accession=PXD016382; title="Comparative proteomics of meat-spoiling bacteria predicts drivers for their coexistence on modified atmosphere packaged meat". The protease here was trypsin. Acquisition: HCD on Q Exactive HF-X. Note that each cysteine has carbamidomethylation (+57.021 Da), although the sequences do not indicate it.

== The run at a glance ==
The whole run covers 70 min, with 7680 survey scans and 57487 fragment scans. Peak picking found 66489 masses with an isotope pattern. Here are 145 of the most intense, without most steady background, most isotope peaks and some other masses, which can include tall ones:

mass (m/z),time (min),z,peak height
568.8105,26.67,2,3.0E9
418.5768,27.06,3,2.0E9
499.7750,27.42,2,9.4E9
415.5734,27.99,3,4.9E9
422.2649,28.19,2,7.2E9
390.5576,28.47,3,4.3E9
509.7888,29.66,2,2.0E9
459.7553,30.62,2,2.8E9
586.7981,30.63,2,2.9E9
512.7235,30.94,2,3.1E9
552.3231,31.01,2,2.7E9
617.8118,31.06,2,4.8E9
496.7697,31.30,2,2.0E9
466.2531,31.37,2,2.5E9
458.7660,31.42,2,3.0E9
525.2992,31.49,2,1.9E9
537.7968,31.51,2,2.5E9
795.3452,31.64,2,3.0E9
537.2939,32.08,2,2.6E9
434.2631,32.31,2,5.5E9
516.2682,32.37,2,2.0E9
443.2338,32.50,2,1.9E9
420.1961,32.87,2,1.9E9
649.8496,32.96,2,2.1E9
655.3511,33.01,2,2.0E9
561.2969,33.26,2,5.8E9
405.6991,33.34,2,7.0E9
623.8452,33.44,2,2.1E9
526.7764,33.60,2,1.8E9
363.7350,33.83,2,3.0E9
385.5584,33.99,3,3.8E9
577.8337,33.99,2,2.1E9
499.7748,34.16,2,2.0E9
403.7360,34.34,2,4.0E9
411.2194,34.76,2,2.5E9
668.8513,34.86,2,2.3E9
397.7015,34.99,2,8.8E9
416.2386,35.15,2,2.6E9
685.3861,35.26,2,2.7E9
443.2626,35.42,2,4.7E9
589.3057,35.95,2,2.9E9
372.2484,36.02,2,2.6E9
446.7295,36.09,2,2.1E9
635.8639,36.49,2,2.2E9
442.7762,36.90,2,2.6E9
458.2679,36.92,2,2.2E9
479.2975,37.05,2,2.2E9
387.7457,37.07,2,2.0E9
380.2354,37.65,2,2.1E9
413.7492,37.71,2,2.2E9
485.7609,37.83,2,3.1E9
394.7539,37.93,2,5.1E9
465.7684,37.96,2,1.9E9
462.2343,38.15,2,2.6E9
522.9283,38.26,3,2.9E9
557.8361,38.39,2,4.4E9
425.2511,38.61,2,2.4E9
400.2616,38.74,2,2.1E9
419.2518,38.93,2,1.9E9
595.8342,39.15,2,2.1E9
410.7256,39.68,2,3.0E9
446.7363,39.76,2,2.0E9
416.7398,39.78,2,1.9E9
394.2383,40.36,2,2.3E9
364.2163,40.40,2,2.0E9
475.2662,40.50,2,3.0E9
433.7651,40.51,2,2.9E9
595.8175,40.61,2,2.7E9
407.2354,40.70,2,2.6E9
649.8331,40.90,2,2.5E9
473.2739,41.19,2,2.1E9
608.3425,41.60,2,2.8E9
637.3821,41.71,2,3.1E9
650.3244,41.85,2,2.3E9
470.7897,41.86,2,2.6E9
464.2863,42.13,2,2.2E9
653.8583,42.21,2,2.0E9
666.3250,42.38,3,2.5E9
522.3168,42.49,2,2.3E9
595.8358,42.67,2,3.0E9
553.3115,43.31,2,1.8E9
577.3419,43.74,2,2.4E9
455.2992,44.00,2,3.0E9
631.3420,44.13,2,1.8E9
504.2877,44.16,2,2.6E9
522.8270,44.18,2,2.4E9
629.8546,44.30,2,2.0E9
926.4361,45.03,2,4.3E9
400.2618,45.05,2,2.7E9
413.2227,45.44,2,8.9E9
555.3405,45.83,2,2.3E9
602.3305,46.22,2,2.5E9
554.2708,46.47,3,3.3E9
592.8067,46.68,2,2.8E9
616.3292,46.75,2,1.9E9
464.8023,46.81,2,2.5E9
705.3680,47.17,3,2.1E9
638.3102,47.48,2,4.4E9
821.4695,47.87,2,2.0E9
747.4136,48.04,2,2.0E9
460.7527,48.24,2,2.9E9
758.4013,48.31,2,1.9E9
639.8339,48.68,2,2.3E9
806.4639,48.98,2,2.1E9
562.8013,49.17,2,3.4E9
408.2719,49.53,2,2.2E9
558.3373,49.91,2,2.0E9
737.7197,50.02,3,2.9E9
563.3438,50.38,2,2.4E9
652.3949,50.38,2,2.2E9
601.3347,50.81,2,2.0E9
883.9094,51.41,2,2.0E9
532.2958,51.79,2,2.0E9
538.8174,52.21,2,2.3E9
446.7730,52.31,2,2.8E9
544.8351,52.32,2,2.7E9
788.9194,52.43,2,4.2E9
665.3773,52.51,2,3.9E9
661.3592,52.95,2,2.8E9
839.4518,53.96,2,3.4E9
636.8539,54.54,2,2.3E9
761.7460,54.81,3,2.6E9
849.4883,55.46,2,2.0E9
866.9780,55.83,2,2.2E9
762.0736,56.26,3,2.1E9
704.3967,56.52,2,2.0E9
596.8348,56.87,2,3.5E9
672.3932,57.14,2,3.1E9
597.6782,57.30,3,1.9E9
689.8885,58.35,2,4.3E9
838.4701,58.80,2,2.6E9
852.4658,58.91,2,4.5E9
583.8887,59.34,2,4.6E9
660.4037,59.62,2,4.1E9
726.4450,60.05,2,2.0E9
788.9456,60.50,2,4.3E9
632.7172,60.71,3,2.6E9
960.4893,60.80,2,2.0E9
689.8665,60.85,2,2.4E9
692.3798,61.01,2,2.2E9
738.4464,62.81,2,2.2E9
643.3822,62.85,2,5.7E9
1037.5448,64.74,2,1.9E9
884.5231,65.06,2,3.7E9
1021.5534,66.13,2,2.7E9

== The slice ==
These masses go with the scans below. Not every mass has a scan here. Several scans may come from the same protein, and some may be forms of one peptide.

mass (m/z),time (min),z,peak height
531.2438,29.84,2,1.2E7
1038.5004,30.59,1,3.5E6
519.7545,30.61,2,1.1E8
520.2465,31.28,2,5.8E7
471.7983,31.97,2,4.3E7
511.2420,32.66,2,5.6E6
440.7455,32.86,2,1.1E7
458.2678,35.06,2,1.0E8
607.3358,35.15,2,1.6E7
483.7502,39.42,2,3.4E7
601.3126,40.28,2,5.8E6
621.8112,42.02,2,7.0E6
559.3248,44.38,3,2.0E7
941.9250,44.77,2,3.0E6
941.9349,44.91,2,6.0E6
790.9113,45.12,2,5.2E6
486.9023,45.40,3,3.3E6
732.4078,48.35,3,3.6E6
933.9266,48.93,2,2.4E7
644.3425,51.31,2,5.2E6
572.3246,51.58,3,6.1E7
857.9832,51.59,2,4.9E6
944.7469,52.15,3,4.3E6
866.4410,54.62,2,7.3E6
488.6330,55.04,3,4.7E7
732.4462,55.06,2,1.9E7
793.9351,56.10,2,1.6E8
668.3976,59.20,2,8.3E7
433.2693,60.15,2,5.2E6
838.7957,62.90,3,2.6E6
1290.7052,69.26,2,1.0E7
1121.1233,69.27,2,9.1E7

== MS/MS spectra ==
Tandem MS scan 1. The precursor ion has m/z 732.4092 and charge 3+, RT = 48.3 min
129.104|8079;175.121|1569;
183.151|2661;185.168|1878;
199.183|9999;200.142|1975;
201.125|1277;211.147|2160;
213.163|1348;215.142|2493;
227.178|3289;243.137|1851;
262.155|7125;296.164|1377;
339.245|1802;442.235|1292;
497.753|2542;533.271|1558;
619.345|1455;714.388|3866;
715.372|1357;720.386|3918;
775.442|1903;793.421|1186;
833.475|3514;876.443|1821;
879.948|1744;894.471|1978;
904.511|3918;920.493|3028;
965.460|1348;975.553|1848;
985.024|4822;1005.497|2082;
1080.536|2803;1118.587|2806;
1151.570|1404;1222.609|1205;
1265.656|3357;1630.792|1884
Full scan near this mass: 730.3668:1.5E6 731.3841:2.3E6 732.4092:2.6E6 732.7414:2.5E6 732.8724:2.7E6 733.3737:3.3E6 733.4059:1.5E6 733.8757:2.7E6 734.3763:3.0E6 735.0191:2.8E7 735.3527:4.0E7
Peak labels: y5 = 619.35, y6 +T = 720.39, y7 +L = 833.48, y8 +A = 904.51, y9 +A = 975.55, y15 = 1630.79, y16++ +K = 879.95, y18++ +PI = 985.02, b2 +LI = 227.18, y1-H2O = 129.10, a2 = 199.18, PIK internal = 339.25
Best match: LIPIKPADEDQAALTTEIEK
ID confidence: 90%

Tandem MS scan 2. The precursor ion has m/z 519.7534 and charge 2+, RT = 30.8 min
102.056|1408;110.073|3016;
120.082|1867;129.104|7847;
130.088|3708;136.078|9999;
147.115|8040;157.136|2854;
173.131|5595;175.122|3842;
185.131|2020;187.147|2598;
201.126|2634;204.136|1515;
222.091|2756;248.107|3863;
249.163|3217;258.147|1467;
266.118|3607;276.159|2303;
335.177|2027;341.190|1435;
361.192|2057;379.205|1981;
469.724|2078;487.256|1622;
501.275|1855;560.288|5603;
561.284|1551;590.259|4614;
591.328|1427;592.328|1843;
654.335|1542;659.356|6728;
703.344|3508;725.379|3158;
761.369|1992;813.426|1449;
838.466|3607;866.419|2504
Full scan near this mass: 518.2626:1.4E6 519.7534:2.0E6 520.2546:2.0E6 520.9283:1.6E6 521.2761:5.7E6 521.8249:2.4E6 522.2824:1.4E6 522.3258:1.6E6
Peak labels: y1 +R = 175.12, y5 = 590.26, y6 +L = 703.34, imm(E) = 102.06, imm(Y) = 136.08
Best match: ATYLDENGR
ID confidence: 90%

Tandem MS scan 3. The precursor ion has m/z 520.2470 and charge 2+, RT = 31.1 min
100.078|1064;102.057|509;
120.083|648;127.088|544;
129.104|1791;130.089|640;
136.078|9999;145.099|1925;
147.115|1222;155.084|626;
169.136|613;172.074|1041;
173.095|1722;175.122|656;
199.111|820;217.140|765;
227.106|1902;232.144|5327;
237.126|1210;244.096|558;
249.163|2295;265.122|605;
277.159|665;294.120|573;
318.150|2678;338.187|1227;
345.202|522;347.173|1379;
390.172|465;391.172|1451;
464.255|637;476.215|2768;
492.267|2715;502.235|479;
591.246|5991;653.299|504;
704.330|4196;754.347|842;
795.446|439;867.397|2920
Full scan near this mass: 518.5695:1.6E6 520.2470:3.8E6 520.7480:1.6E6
Against scan 2, the neutral mass is about 0.99 Da heavier. The peaks in common include scan 2's y1. Moved by the same mass: scan 2's y5 to 591.25, y6 to 704.33.
Peak labels: y1 +R = 175.12, y2 +G = 232.14, y3 +N(+0.98) = 347.17, y4 +E = 476.22, y5 +D = 591.25, y6 +L = 704.33, y7 +Y = 867.40, b2 +AT = 173.10, b2-H2O = 155.08, b3-H2O = 318.15, a2 = 145.10, TY-CO internal = 237.13, YL-CO internal = 249.16, TY internal = 265.12, YL internal = 277.16, imm(E) = 102.06, imm(Y) = 136.08
Best match: ATYLDEN(+0.98)GR
ID confidence: 99%

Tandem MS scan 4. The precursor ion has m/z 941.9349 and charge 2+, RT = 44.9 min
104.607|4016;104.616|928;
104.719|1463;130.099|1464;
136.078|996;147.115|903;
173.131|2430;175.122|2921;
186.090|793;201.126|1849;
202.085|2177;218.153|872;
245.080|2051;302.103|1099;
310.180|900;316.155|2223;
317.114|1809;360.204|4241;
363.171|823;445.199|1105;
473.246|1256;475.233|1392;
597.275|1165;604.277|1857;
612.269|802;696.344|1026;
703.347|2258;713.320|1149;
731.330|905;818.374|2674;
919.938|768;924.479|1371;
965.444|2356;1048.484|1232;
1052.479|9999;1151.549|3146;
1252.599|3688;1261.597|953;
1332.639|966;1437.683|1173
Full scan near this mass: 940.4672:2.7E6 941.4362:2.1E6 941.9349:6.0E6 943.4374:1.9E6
Peak labels: y1 +K = 147.12, y2 +Y = 310.18, y3 +Y = 473.25, y8 = 1048.48, y10 +NV = 1261.60, y11 +A = 1332.64, b2 +NS = 202.09, b3 +D = 317.11, imm(Y) = 136.08
Best match: NSDYAANVEM(+15.99)AEVYYK
ID confidence: 90%

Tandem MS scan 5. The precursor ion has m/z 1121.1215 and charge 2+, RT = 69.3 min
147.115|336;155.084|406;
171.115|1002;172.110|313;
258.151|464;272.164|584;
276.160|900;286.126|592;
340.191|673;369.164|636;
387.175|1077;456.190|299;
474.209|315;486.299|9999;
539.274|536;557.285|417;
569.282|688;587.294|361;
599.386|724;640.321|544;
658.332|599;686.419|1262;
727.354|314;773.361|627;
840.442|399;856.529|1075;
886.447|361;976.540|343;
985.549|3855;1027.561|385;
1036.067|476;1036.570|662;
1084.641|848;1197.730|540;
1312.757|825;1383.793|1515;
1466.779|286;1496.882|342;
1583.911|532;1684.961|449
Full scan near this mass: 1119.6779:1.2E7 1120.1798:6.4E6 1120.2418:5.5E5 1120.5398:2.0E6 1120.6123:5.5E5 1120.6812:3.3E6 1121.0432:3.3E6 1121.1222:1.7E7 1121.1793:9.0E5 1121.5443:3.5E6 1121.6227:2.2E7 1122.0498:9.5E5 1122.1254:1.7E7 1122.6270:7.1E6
Peak labels: y1 +K = 147.12, y2 +E = 276.16, y4 +PI = 486.30, y5 +I = 599.39, y6 +S = 686.42, y8 +GL = 856.53, y10 +VE = 1084.64, y11 +L = 1197.73, y12 +D = 1312.76, y13 +A = 1383.79, y14 +I = 1496.88, y15 +S = 1583.91, y16 +T = 1684.96, y19++ +PGM = 985.55, y20++ +T = 1036.07, b2 +VA = 171.12, b3 +T = 272.16, b6 +PGM = 557.29, b7 +T = 658.33, y2-H2O = 258.15, y19-H2O++ = 976.54, y20-NH3++ = 1027.56, b6-H2O = 539.27, b7-H2O = 640.32, b8-H2O = 727.35, b9-H2O = 840.44, PG internal = 155.08, PGM internal = 286.13, PIE internal = 340.19, TPGM internal = 387.18, PGMTS internal = 474.21, PGMTSI internal = 587.29, y20++ 13C = 1036.57
Best match: VATPGMTSIADLVEGLSIPIEK
ID confidence: 99%

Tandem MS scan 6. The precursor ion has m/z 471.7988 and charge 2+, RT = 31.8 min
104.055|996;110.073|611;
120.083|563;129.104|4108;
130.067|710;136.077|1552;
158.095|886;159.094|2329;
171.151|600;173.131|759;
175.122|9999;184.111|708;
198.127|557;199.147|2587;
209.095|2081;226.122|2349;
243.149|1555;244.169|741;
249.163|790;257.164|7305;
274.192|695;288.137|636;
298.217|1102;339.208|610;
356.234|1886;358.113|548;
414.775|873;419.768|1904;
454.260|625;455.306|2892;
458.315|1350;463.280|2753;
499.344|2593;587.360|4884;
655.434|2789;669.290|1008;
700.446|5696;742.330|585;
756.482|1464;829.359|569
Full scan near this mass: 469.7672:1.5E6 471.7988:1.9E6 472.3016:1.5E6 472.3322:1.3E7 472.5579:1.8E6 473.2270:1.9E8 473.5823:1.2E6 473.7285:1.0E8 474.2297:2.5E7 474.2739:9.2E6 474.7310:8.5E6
Peak labels: y1 +R = 175.12, y2 +V = 274.19, y4 +AI = 458.32, y5 +E = 587.36, y6 +I = 700.45, y7++ +K = 414.78, b2 +NK = 243.15, b3 +I = 356.23, y1-NH3 = 158.10, y2-NH3 = 257.16, b2-NH3 = 226.12, b3-NH3 = 339.21, precursor-NH3++ = 463.28
Best match: NKIEAIVR
ID confidence: 99%

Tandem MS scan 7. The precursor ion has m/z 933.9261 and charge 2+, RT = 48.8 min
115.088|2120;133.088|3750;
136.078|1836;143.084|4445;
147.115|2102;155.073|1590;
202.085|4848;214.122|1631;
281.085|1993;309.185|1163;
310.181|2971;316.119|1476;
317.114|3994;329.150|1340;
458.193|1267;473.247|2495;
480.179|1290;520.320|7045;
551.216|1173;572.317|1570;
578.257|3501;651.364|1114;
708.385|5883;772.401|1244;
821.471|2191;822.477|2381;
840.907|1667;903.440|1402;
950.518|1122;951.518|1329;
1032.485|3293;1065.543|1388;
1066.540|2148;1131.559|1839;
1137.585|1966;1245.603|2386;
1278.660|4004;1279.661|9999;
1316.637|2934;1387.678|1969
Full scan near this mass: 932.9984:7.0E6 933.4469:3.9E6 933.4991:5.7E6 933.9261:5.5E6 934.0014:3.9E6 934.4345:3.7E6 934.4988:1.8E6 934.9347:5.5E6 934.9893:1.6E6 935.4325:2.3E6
Compared with scan 4, the neutral mass is about 16.02 Da lighter. The peaks in common include scan 4's b2, b3, y1, y2 and y3. Shifted by that mass: that scan's y8 to 1032.49, y10 to 1245.60, y11 to 1316.64.
Peak labels: y1 +K = 147.12, y2 +Y = 310.18, y3 +Y = 473.25, y4 +V = 572.32, y6 +AE = 772.40, y7 +M = 903.44, y8 +E = 1032.49, y9 +V = 1131.56, y10 +N = 1245.60, y11 +A = 1316.64, y12 +A = 1387.68, b2 +NS = 202.09, b3 +D = 317.11, b4 +Y = 480.18, b5 +A = 551.22, imm(Y) = 136.08
Best match: NSDYAANVEMAEVYYK
ID confidence: 99%

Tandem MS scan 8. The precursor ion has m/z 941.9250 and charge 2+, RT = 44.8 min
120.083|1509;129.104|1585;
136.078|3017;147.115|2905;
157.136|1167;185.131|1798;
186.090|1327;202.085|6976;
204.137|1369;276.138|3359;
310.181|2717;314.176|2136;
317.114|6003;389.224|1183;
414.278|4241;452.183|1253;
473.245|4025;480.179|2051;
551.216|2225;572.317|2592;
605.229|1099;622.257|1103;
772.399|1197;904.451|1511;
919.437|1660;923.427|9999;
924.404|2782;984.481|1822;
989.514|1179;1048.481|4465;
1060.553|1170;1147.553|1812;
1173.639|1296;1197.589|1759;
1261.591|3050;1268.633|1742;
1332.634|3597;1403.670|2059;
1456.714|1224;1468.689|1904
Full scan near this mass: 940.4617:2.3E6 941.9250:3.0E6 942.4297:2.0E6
The same precursor as scan 4 and at about the same time. Recurring here: scan 4's b2, b3, y1, y2, y3, y8, y10 and y11.
Peak labels: y1 +K = 147.12, y2 +Y = 310.18, y3 +Y = 473.25, y4 +V = 572.32, y6 +AE = 772.40, y7 +M(+15.99) = 919.44, y8 +E = 1048.48, y9 +V = 1147.55, y10 +N = 1261.59, y11 +A = 1332.63, y12 +A = 1403.67, b2 +NS = 202.09, b3 +D = 317.11, b4 +Y = 480.18, b5 +A = 551.22, b6 +A = 622.26, y1-H2O = 129.10, y8-CH4SO = 984.48, y10-CH4SO = 1197.59, y11-CH4SO = 1268.63, b6-NH3 = 605.23, a4 = 452.18, AN internal = 186.09, imm(Y) = 136.08
Best match: NSDYAANVEM(+15.99)AEVYYK
ID confidence: 99%

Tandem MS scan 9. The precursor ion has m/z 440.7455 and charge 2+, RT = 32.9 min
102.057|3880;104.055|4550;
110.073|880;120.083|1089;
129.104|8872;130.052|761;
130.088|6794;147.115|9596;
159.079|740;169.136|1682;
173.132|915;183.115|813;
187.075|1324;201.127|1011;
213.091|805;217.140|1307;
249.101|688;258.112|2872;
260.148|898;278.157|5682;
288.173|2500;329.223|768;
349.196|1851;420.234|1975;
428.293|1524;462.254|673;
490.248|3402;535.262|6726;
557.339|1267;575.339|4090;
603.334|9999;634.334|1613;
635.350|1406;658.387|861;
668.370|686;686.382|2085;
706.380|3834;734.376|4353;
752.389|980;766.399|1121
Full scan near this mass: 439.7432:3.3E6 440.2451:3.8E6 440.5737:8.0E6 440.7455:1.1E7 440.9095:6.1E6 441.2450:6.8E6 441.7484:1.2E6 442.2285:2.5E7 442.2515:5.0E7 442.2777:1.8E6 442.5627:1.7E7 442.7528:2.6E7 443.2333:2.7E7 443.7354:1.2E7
Peak labels: y1 +K = 147.12, y2 +M = 278.16, b4 = 490.25, b5 +L = 603.33, b6 +M = 734.38, y1-H2O = 129.10, y1-NH3 = 130.09, y2-H2O = 260.15, a4 = 462.25, a5 = 575.34, a6 = 706.38, imm(E) = 102.06, imm(M) = 104.06, imm(F) = 120.08
Best match: GREFLMK
ID confidence: 95%

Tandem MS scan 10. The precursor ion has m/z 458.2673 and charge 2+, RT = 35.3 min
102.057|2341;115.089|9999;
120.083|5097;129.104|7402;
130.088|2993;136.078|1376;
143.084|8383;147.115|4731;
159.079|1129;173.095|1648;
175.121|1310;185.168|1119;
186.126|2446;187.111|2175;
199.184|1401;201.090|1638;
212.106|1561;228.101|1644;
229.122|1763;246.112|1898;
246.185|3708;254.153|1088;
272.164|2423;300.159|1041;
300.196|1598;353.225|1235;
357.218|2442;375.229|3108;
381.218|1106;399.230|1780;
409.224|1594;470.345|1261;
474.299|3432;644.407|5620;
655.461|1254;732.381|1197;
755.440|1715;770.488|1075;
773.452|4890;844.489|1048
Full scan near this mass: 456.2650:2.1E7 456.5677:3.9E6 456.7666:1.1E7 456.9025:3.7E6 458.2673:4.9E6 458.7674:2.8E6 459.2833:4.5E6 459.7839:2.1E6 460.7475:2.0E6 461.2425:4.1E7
Peak labels: y1 +K = 147.12, y2 +V = 246.19, y3 +E = 375.23, y4 +V = 474.30, y6 +GI = 644.41, y7 +E = 773.45, y8 +A = 844.49, b2 +AA = 143.08, y1-H2O = 129.10, y1-NH3 = 130.09, y3-H2O = 357.22, y7-H2O = 755.44, a2 = 115.09, AE-CO internal = 173.10, AE internal = 201.09, VE internal = 229.12, EGI internal = 300.16, EGIV internal = 399.23, imm(E) = 102.06
Best match: AAEGIVEVK
ID confidence: 99%

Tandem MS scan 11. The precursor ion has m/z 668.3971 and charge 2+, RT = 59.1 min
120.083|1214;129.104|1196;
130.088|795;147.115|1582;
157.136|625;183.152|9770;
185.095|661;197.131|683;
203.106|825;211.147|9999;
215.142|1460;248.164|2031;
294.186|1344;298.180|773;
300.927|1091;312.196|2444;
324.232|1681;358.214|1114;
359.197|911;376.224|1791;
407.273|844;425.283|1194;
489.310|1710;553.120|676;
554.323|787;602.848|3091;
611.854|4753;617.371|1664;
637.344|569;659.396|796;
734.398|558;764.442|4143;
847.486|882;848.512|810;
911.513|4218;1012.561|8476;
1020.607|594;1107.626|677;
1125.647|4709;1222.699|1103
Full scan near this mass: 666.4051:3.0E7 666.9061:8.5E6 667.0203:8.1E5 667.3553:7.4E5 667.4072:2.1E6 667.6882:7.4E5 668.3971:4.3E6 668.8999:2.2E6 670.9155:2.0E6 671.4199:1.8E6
Peak labels: y1 +K = 147.12, y2 +T = 248.16, y3 +Q = 376.22, y4 +I = 489.31, y5 +Q = 617.37, y6 +F = 764.44, y7 +F = 911.51, y8 +T = 1012.56, y9 +L = 1125.65, y10 +P = 1222.70, y10++ = 611.85, b2 +LP = 211.15, b3 +L = 324.23, b4 +T = 425.28, b7 +FFQ = 847.49, y1-H2O = 129.10, y1-NH3 = 130.09, y3-H2O = 358.21, y3-NH3 = 359.20, y9-H2O = 1107.63, y9-H2O++ = 554.32, y10-H2O++ = 602.85, b4-H2O = 407.27, a2 = 183.15, precursor-H2O++ = 659.40, LT-H2O internal = 197.13, LT internal = 215.14, PLT-H2O internal = 294.19, PLT internal = 312.20, PLTFFQ internal = 734.40, imm(F) = 120.08
Best match: LPLTFFQIQTK
ID confidence: 99%

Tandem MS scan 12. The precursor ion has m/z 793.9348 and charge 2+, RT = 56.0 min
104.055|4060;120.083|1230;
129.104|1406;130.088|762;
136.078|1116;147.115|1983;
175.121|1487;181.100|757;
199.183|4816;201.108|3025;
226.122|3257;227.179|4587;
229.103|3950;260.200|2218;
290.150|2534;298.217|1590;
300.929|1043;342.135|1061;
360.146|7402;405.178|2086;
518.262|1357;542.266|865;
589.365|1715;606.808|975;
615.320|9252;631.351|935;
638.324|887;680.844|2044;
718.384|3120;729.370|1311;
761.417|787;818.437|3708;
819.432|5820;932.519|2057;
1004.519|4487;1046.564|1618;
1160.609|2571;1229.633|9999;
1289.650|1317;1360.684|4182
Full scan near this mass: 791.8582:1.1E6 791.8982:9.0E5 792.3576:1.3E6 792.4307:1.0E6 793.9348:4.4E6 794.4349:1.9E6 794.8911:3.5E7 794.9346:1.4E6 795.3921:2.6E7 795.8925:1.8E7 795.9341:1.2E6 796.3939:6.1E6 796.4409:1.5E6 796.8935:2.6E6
Peak labels: y1 +R = 175.12, y2 +D = 290.15, y3 +D = 405.18, y4 +I = 518.26, y5 +L = 631.35, y6 +S = 718.38, y7 +T = 819.43, y8 +L = 932.52, y9 +N = 1046.56, y10 +N = 1160.61, y11 +E = 1289.65, y12 +A = 1360.68, y12++ = 680.84, b2 +LL = 227.18, b3 +A = 298.22, b6-NH3 = 638.32, a2 = 199.18
Best match: LLAENNLTSLIDDR
ID confidence: 99%
Likely interfering peptide: MPMPQWGGDLSELK [z=2] - y1 = 147.12, b2 = 229.10, y2 = 260.20, b3 = 360.15, y5 = 589.37, y7 = 761.42, y8 = 818.44, y9 = 1004.52, y11 = 1229.63

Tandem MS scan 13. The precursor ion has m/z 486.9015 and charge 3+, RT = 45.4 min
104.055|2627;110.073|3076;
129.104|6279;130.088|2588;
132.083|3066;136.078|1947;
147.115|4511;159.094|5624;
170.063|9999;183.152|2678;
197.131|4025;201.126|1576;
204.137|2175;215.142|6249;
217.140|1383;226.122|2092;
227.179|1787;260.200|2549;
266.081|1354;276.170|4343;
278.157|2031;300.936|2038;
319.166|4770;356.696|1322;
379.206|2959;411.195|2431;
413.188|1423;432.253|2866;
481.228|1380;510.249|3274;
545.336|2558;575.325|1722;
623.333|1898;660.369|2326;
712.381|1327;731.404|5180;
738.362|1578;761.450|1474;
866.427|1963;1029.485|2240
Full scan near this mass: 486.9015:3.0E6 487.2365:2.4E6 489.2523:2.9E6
Peak labels: y1 +K = 147.12, y2 +M = 278.16, y3 +T = 379.21, y4 +M = 510.25, y5 +L = 623.33, y6 +D = 738.36, y8 +GA = 866.43, y9 +Y = 1029.49, y1-H2O = 129.10, y1-NH3 = 130.09, b3-NH3 = 413.19, precursor-NH3+++ = 481.23, imm(M) = 104.06, imm(Y) = 136.08, imm(W) = 159.09
Best match: WDKYGADLMTMK
ID confidence: 90%

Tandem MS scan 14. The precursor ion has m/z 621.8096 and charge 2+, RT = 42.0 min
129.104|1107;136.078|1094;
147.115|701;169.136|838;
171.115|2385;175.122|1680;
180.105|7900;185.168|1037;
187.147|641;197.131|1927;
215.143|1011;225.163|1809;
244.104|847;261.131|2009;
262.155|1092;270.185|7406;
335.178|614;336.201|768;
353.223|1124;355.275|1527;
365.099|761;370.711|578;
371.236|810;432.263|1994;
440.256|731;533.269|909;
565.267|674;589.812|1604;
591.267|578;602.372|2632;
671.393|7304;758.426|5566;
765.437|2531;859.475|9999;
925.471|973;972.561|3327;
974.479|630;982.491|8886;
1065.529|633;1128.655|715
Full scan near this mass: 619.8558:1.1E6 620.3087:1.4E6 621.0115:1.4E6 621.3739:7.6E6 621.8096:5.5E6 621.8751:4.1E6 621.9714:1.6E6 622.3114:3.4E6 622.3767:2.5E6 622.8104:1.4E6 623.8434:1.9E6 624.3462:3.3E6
Peak labels: y1 +R = 175.12, y2 +S = 262.16, y4 +GI = 432.26, y6 +GL = 602.37, y7 +Y = 765.44, y8 +C = 925.47, y9 +G = 982.49, y10++ +M(+15.99) = 565.27, b2 +IM(+15.99) = 261.13, y10-CH4SO = 1065.53, y10-CH4SO++ = 533.27, b2-CH4SO = 197.13, precursor-CH4SO++ = 589.81, M(+15.99)GC internal = 365.10, LGIS internal = 371.24, imm(Y) = 136.08
Best match: IM(+15.99)GCYGLGISR
ID confidence: 99%

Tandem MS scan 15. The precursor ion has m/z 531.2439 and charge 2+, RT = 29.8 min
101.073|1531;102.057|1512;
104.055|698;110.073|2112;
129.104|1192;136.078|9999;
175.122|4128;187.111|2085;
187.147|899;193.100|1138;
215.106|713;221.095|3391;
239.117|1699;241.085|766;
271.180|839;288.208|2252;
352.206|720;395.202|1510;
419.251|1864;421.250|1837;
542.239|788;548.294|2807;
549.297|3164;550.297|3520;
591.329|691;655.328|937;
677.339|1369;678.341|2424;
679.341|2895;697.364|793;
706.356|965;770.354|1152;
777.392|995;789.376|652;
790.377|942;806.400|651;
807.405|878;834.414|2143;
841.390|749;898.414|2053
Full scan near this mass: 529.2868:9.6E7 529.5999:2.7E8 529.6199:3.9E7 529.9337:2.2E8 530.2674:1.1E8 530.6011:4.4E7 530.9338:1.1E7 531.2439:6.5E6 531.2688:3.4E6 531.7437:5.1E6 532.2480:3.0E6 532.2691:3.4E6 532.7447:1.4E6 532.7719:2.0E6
Peak labels: y3 +TM(+15.99)K = 395.20, y4 +M(+15.99) = 542.24, y5 +L = 655.33, y6 +D = 770.35, y7 +A = 841.39, y8 +G = 898.41, b2 +YG = 221.10, y1-H2O = 129.10, y5-CH4SO = 591.33, y6-CH4SO = 706.36, y7-CH4SO = 777.39, y8-CH4SO = 834.41, a2 = 193.10, imm(M) = 104.06, imm(Y) = 136.08
Best match: YGADLM(+15.99)TM(+15.99)K
ID confidence: 99%

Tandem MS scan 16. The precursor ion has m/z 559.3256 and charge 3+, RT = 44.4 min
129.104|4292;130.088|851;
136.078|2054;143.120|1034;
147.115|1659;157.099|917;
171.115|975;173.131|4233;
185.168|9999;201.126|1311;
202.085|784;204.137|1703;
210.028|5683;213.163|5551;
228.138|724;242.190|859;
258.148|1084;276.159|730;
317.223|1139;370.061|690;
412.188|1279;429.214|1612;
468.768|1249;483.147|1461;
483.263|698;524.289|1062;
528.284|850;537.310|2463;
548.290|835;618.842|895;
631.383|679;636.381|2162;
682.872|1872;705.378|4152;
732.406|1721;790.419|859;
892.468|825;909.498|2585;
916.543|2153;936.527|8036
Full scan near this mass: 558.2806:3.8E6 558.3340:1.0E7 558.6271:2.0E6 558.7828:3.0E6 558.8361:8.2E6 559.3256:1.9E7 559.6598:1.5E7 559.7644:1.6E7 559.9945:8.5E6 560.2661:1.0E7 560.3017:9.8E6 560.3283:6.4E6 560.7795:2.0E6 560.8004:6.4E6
Peak labels: y1 +K = 147.12, y2 +E = 276.16, y8 = 936.53, y8++ = 468.77, y11++ +SNV = 618.84, y13++ +GA = 682.87, y14++ +V = 732.41, b2 +LV = 213.16, y1-H2O = 129.10, y1-NH3 = 130.09, y2-H2O = 258.15, a2 = 185.17, VG internal = 157.10, SN internal = 202.09, VGA internal = 228.14, PHAEI internal = 548.29
Best match: LVVGASNVPHAEILEK
ID confidence: 90%

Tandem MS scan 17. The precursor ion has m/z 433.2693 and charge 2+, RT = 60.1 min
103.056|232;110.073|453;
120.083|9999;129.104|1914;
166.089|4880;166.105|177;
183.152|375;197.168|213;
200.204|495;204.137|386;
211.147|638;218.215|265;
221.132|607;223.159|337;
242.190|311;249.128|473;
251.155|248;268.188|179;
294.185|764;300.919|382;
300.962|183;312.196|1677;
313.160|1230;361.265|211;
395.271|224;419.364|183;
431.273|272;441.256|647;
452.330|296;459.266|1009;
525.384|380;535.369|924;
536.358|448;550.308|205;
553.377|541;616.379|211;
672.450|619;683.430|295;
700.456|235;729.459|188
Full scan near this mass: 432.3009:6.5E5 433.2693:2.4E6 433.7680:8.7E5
Peak labels: y1 +F = 166.09, y2 +F = 313.16, b2 +KL = 242.19, b4 +PL = 452.33, b5 +T = 553.38, b6 +F = 700.46, b5-H2O = 535.37, b5-H2O++ = 268.19, a5 = 525.38, a6 = 672.45, LP-CO internal = 183.15, LP internal = 211.15, TF-CO internal = 221.13, TF internal = 249.13, PLT-H2O internal = 294.19, PLT internal = 312.20, PLTF internal = 459.27, imm(F) = 120.08
Best match: KLPLTFF
ID confidence: 95%

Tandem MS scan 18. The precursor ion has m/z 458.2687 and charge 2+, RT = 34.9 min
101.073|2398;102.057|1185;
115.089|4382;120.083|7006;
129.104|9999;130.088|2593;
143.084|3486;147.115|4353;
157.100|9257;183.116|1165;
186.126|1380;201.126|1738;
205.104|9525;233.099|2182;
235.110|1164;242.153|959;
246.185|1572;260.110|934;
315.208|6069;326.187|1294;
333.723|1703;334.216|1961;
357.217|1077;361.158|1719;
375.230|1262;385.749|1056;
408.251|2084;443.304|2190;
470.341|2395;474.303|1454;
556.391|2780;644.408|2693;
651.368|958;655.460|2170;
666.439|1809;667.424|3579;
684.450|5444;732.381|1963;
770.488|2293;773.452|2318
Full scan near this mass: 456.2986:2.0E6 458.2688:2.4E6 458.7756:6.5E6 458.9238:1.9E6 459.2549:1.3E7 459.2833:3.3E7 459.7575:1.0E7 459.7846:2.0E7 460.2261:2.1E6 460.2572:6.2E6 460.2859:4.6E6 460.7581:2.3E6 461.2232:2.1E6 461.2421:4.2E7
The same precursor as scan 10 and at about the same time. Shared peaks include that scan's b2, y1, y2, y3, y4, y6 and y7.
Peak labels: y1 +K = 147.12, y2 +V = 246.19, y3 +E = 375.23, y4 +V = 474.30, y6 +GI = 644.41, y7 +E = 773.45, b2 +AA = 143.08, y1-H2O = 129.10, y1-NH3 = 130.09, y3-H2O = 357.22, a2 = 115.09, imm(E) = 102.06
Best match: AAEGIVEVK
ID confidence: 99%

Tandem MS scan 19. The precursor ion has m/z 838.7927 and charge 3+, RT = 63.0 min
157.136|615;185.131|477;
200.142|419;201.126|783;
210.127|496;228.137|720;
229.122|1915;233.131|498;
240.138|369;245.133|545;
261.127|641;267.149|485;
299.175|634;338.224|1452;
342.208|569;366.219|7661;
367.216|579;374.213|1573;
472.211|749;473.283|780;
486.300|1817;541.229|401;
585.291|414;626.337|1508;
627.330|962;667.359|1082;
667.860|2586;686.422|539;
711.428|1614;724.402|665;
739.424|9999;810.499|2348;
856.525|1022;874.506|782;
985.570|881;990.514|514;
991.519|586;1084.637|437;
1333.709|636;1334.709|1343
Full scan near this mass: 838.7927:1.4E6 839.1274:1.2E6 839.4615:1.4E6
Relative to scan 5, the neutral mass is about 273.13 Da heavier. Shared peaks include scan 5's y4, y6, y8 and y10.
Peak labels: y4 = 486.30, y6 +SI = 686.42, y8 +GL = 856.53, y9 +E = 985.57, y10 +V = 1084.64, b2-H2O = 240.14
Best match: EKVATPGM(+15.99)TSIADLVEGLSIPIEK
ID confidence: 60%
Other possibilities: something unlisted, probability 40%
Likely interfering peptide: DILPFVSYIHSLDR [z=2] - b2 = 229.12, b3 = 342.21, y5 = 627.33, y8 = 990.51, y11 = 1333.71

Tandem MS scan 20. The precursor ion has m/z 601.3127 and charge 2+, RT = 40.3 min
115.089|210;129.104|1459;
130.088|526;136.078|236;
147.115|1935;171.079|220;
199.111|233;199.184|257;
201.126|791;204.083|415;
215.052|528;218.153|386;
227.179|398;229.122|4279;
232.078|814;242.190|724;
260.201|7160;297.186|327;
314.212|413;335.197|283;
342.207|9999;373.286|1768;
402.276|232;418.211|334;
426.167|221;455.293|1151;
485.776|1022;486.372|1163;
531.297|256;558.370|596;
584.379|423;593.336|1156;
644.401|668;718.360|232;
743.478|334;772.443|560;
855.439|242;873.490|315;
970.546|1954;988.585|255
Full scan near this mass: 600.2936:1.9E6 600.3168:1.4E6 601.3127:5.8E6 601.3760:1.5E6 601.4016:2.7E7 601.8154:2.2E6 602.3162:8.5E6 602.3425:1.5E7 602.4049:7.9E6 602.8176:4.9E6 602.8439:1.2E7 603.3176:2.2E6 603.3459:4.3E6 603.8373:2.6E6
Peak labels: y4 = 418.21, y5 +L = 531.30, y8 +GAL = 772.44, y9 +T = 873.49, y10 +P = 970.55, y10++ = 485.78, b2 +AC = 232.08, a2 = 204.08
Best match: ACPTGALLGEGR
ID confidence: 90%

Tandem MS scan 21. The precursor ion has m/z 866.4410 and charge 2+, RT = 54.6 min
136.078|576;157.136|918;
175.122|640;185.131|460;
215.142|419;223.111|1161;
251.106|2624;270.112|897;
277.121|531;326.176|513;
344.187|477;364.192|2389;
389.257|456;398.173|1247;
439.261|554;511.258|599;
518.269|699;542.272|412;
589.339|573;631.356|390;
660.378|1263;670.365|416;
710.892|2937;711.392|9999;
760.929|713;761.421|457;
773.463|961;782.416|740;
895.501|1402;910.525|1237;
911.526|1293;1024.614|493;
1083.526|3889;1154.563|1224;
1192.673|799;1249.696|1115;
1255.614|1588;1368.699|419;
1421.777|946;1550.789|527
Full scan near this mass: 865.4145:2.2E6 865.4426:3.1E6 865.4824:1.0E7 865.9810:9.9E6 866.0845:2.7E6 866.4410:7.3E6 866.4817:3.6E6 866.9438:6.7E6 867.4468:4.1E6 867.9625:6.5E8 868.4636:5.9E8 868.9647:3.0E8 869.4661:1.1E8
Peak labels: y5 = 670.37, y9 = 1083.53, y9++ = 542.27, y10 +A = 1154.56, y11 +T = 1255.61, y12 +L = 1368.70, b2 +SY = 251.11, b3 +L = 364.19, b6-H2O = 631.36, a2 = 223.11, imm(Y) = 136.08
Best match: SYLLTAPNSDTQFFK
ID confidence: 90%

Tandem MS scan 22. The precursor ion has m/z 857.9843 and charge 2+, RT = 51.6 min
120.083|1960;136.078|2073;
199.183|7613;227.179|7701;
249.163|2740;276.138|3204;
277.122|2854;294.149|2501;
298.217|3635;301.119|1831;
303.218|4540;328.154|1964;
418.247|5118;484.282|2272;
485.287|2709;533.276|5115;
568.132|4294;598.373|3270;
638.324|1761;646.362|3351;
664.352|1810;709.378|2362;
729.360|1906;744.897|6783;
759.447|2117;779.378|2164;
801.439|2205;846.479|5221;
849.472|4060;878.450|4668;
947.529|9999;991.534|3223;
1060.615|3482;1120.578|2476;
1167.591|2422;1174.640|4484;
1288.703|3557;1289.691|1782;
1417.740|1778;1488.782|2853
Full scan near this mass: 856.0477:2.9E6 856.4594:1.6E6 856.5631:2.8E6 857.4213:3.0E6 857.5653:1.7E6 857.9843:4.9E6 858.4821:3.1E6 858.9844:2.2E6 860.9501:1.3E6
Compared with scan 12, the neutral mass is about 128.10 Da heavier. Recurring here: scan 12's b2 and b3. Moved by the same mass: that scan's y1 to 303.22 (y2 here), y2 to 418.25 (y3 here), y3 to 533.28 (y4 here), y4 to 646.36 (y5 here), y5 to 759.45 (y6 here).
Peak labels: y2 +RK = 303.22, y3 +D = 418.25, y4 +D = 533.28, y5 +I = 646.36, y6 +L = 759.45, y7 +S = 846.48, y8 +T = 947.53, y9 +L = 1060.62, y11 +NN = 1288.70, y12 +E = 1417.74, y12++ = 709.38, y13 +A = 1488.78, y13++ = 744.90, y14++ +L = 801.44, b2 +LL = 227.18, b3 +A = 298.22, b6-NH3 = 638.32, a2 = 199.18, precursor-NH3++ = 849.47
Best match: LLAENNLTSLIDDRK
ID confidence: 99%

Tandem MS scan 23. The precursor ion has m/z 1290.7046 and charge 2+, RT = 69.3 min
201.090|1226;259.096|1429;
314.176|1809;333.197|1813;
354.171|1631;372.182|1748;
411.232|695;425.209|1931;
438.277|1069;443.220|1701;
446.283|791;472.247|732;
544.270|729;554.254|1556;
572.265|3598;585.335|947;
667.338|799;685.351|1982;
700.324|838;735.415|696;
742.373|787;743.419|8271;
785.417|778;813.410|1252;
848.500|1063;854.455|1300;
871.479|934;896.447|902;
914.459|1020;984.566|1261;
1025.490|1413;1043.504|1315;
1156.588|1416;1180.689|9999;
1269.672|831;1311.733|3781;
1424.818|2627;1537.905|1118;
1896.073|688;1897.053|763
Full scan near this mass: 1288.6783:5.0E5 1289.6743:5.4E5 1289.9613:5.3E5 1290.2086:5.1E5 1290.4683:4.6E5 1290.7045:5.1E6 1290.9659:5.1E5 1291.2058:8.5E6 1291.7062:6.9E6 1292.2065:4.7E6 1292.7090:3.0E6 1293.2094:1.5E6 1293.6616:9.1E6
Peak labels: y2 +WK = 333.20, y3 +I = 446.28, y6 +PAE = 743.42, y7 +Q = 871.48, y8 +L = 984.57, y10 +PV = 1180.69, y11 +M = 1311.73, y12 +L = 1424.82, y13 +I = 1537.91, y17 = 1896.07, b2 +EE = 259.10, b3 +L = 372.18, b4 +A = 443.22, b5 +E = 572.27, b6 +I = 685.35, b7 +G = 742.37, b8 +A = 813.41, b9 +T = 914.46, b10 +E = 1043.50, b11 +I = 1156.59, b12 +L = 1269.67, y7-NH3 = 854.46, b3-H2O = 354.17, b4-H2O = 425.21, b5-H2O = 554.25, b6-H2O = 667.34, b9-H2O = 896.45, b10-H2O = 1025.49, a5 = 544.27, a8 = 785.42, AE internal = 201.09, ELA internal = 314.18, PAEI internal = 411.23, PVLQ internal = 438.28
Best match: EELAEIGATEILMPVLQPAEIWK
ID confidence: 99%

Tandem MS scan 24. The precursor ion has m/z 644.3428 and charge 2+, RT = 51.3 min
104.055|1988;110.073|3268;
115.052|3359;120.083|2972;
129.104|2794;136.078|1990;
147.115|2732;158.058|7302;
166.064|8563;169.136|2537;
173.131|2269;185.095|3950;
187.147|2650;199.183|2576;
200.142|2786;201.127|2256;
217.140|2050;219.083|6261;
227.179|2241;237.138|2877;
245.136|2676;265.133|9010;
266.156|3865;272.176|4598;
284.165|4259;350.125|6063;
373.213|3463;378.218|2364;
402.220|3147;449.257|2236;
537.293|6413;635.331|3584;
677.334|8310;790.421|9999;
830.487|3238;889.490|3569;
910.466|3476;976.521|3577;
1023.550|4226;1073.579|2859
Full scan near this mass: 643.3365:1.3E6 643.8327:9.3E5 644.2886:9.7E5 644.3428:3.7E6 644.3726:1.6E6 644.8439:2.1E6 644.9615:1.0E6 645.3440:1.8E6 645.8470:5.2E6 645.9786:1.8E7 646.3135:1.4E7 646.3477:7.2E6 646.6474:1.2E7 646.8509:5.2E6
Peak labels: y2 +PR = 272.18, y5 +FEE = 677.33, y6 +I = 790.42, y7 +V = 889.49, y8 +S = 976.52, y9 +P = 1073.58, y9++ = 537.29, a3 = 284.17, precursor-H2O++ = 635.33, imm(F) = 120.08
Best match: VDPSVIFEEPR
ID confidence: 99%

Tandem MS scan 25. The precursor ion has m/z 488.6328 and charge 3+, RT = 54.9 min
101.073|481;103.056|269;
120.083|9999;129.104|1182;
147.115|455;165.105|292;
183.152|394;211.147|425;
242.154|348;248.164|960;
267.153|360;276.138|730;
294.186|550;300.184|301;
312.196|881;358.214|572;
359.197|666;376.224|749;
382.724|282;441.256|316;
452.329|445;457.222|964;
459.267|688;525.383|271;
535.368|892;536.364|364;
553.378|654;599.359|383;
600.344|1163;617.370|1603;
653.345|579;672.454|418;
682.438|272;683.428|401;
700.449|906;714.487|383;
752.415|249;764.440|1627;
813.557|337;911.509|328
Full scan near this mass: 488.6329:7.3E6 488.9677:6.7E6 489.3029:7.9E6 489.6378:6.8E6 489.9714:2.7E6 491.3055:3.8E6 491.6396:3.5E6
Against scan 11, the neutral mass is about 128.10 Da heavier. The peaks in common include that scan's y1, y2, y3, y5, y6 and y7. Moved by the same mass: scan 11's b3 to 452.33 (b4 here), b4 to 553.38 (b5 here).
Peak labels: y1 +K = 147.12, y2 +T = 248.16, y3 +Q = 376.22, y5 +QI = 617.37, y6 +F = 764.44, y6++ = 382.72, y7 +F = 911.51, b4 = 452.33, b5 +T = 553.38, b6 +F = 700.45, y1-H2O = 129.10, y3-H2O = 358.21, y3-NH3 = 359.20, y5-H2O = 599.36, y5-NH3 = 600.34, y5-H2O++ = 300.18, b5-H2O = 535.37, b6-H2O = 682.44, b6-NH3 = 683.43, a5 = 525.38, a6 = 672.45, LP-CO internal = 183.15, LP internal = 211.15, QI internal = 242.15, FQ internal = 276.14, PLT-H2O internal = 294.19, PLT internal = 312.20, PLTF internal = 459.27, imm(Q) = 101.07, imm(F) = 120.08
Best match: KLPLTFFQIQTK
ID confidence: 99%
Likely interfering peptide: RGDGAPVVIIELVK [z=3] - b5 = 457.22, b7 = 653.35, y6 = 714.49, b8 = 752.42, y7 = 813.56

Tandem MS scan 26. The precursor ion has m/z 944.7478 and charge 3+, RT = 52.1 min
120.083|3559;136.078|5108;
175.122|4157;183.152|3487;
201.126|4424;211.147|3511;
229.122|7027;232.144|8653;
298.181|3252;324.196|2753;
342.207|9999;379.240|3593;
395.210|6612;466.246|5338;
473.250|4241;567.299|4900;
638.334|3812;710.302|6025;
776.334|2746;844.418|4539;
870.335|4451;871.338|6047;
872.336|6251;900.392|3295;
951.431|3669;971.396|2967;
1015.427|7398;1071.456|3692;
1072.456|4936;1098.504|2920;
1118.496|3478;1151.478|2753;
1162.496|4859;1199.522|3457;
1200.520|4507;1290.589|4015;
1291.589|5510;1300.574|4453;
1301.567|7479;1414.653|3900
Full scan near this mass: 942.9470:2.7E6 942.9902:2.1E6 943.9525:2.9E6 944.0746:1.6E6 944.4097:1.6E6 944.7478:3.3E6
Peak labels: y1 +R = 175.12, y2 +G = 232.14, y3 +Y = 395.21, y4 +A = 466.25, y5 +T = 567.30, y6 +A = 638.33, y8 +DM(+15.99) = 900.39, y9 +D = 1015.43, y10 +F = 1162.50, b10 = 1151.48, y9-CH4SO = 951.43, y10-CH4SO = 1098.50, imm(F) = 120.08, imm(Y) = 136.08
Best match: DAYSFHAETESLDTTFDDM(+15.99)ATAYGR selected as M+2
ID confidence: 90%

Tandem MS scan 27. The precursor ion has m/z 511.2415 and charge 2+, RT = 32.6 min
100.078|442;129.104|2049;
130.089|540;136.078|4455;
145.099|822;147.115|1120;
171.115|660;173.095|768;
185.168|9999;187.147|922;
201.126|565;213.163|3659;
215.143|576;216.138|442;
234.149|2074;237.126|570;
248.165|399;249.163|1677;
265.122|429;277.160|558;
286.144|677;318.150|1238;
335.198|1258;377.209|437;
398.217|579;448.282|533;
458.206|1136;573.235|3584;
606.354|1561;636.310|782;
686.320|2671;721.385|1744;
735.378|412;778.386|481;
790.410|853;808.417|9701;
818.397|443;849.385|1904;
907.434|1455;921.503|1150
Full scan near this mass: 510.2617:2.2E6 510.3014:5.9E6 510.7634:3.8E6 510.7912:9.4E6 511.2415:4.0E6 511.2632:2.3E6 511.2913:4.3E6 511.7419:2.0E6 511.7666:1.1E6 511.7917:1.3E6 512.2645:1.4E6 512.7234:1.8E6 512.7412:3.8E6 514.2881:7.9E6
Relative to scan 3, the neutral mass is about 18.01 Da lighter. Shared peaks include that scan's b2. Moved by the same mass: that scan's y4 to 458.21, y5 to 573.24, y6 to 686.32, y7 to 849.39.
Peak labels: y4 = 458.21, y5 +D = 573.24, y6 +L = 686.32, y7 +Y = 849.39, b2 +AT = 173.10, b3-H2O = 318.15, a2 = 145.10, imm(Y) = 136.08
Best match: ATYLDEN(-17.03)GR
ID confidence: 70%
Other possibilities: something unlisted, probability 30%

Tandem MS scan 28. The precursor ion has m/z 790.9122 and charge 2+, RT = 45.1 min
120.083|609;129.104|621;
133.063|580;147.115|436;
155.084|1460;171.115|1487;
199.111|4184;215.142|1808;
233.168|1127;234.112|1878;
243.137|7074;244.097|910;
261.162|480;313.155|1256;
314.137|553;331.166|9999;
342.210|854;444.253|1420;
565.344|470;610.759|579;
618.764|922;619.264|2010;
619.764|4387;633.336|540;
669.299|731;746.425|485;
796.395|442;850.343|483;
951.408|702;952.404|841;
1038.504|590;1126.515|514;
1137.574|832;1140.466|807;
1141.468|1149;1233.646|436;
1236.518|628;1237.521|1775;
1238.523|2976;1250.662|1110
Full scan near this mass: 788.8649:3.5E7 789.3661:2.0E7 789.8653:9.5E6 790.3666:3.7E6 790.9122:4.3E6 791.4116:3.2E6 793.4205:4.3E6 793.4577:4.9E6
Peak labels: y1 +N = 133.06, y2 +T = 234.11, y3 +P = 331.17, y4 +L = 444.25, b2 +FI = 261.16, b5 +EDK = 633.34, b6 +Y = 796.40, b9 +NGA = 1038.50, b10 +V = 1137.57, b11 +L = 1250.66, y3-H2O = 313.16, y3-NH3 = 314.14, a2 = 233.17, imm(F) = 120.08
Best match: FIEDKYNGAVLPTN
ID confidence: 99%

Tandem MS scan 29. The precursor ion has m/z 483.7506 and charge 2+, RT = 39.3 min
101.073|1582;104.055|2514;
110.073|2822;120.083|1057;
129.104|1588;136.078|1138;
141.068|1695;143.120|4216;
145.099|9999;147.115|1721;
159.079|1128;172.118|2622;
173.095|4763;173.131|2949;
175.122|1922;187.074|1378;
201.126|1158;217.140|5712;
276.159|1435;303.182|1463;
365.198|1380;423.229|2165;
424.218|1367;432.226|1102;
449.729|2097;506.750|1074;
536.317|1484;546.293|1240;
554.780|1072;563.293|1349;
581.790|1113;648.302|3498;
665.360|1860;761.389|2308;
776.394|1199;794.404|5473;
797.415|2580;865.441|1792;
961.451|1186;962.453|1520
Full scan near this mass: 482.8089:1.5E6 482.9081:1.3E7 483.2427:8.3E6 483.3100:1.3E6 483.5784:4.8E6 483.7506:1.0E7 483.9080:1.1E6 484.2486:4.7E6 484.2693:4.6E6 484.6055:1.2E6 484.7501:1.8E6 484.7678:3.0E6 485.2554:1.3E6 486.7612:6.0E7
Peak labels: y1 +K = 147.12, y2 +E = 276.16, y3 +F = 423.23, y4 +L = 536.32, y5 +E = 665.36, y6 +E = 794.40, y7 +A = 865.44, b2 +TA = 173.10, y1-H2O = 129.10, y6-H2O = 776.39, y7-H2O++ = 424.22, a2 = 145.10, imm(F) = 120.08
Best match: TAEELFEK
ID confidence: 99%

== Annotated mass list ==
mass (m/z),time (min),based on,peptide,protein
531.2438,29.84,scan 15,YGADLM(+15.99)TM(+15.99)K,proS
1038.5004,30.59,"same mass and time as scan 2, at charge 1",ATYLDENGR,proS
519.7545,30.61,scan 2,ATYLDENGR,proS
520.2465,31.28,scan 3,ATYLDEN(+0.98)GR,proS
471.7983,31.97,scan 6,NKIEAIVR,proS
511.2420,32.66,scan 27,ATYLDEN(-17.03)GR (uncertain),"proS, if the peptide is right"
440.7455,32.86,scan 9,GREFLMK,proS
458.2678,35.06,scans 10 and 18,AAEGIVEVK,proS
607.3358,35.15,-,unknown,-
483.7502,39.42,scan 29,TAEELFEK,Uncharacterized protein (A0A1D2KNQ8)
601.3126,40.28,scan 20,ACPTGALLGEGR,queG
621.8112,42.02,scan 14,IM(+15.99)GCYGLGISR,proS
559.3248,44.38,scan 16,LVVGASNVPHAEILEK,metQ
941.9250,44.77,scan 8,NSDYAANVEM(+15.99)AEVYYK,proS
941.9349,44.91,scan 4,NSDYAANVEM(+15.99)AEVYYK,proS
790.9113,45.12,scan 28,FIEDKYNGAVLPTN,metQ
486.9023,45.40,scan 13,WDKYGADLMTMK,proS
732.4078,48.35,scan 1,LIPIKPADEDQAALTTEIEK,proS
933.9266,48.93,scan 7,NSDYAANVEMAEVYYK,proS
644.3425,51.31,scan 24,VDPSVIFEEPR,queG
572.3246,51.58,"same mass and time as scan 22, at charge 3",LLAENNLTSLIDDRK,proS
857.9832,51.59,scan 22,LLAENNLTSLIDDRK,proS
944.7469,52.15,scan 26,DAYSFHAETESLDTTFDDM(+15.99)ATAYGR selected as M+2,proS
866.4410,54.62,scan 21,SYLLTAPNSDTQFFK,Uncharacterized protein (A0A1D2KNQ8)
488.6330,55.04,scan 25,KLPLTFFQIQTK,proS
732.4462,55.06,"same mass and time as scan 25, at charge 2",KLPLTFFQIQTK,proS
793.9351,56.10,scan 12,LLAENNLTSLIDDR,proS
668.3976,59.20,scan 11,LPLTFFQIQTK,proS
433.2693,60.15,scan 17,KLPLTFF,proS
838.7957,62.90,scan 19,EKVATPGM(+15.99)TSIADLVEGLSIPIEK (uncertain),"proS, if the peptide is right"
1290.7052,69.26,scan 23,EELAEIGATEILMPVLQPAEIWK,proS
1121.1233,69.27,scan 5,VATPGMTSIADLVEGLSIPIEK,proS

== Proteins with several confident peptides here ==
- Scans 1, 2, 3, 4, 5, 6, 7, 8, 9, 10, 11, 12, 13, 14, 15, 17, 18, 22, 23, 25 and 26: 17 peptides of Proline--tRNA ligase (proS, A0A1D2LKE3). These scans cover residues 51-81, 86-97, 127-138, 152-183, 226-241, 255-276, 424-432, 437-447, 475-509 and 534-542 of its 566 residues. Scans 19 and 27 may belong here too.
- Scans 16 and 28: 2 peptides of Lipoprotein (metQ, A0A1D2LEG8). These scans cover residues 32-47 and 258-271 of its 271 residues.
- Scans 20 and 24: 2 peptides of Epoxyqueuosine reductase (queG, A0A1D2KBD5). These scans cover residues 58-68 and 197-208 of its 382 residues.
- Scans 21 and 29: 2 peptides of Uncharacterized protein (BTBSAS_10031, A0A1D2KNQ8). These scans cover residues 40-62 of its 78 residues.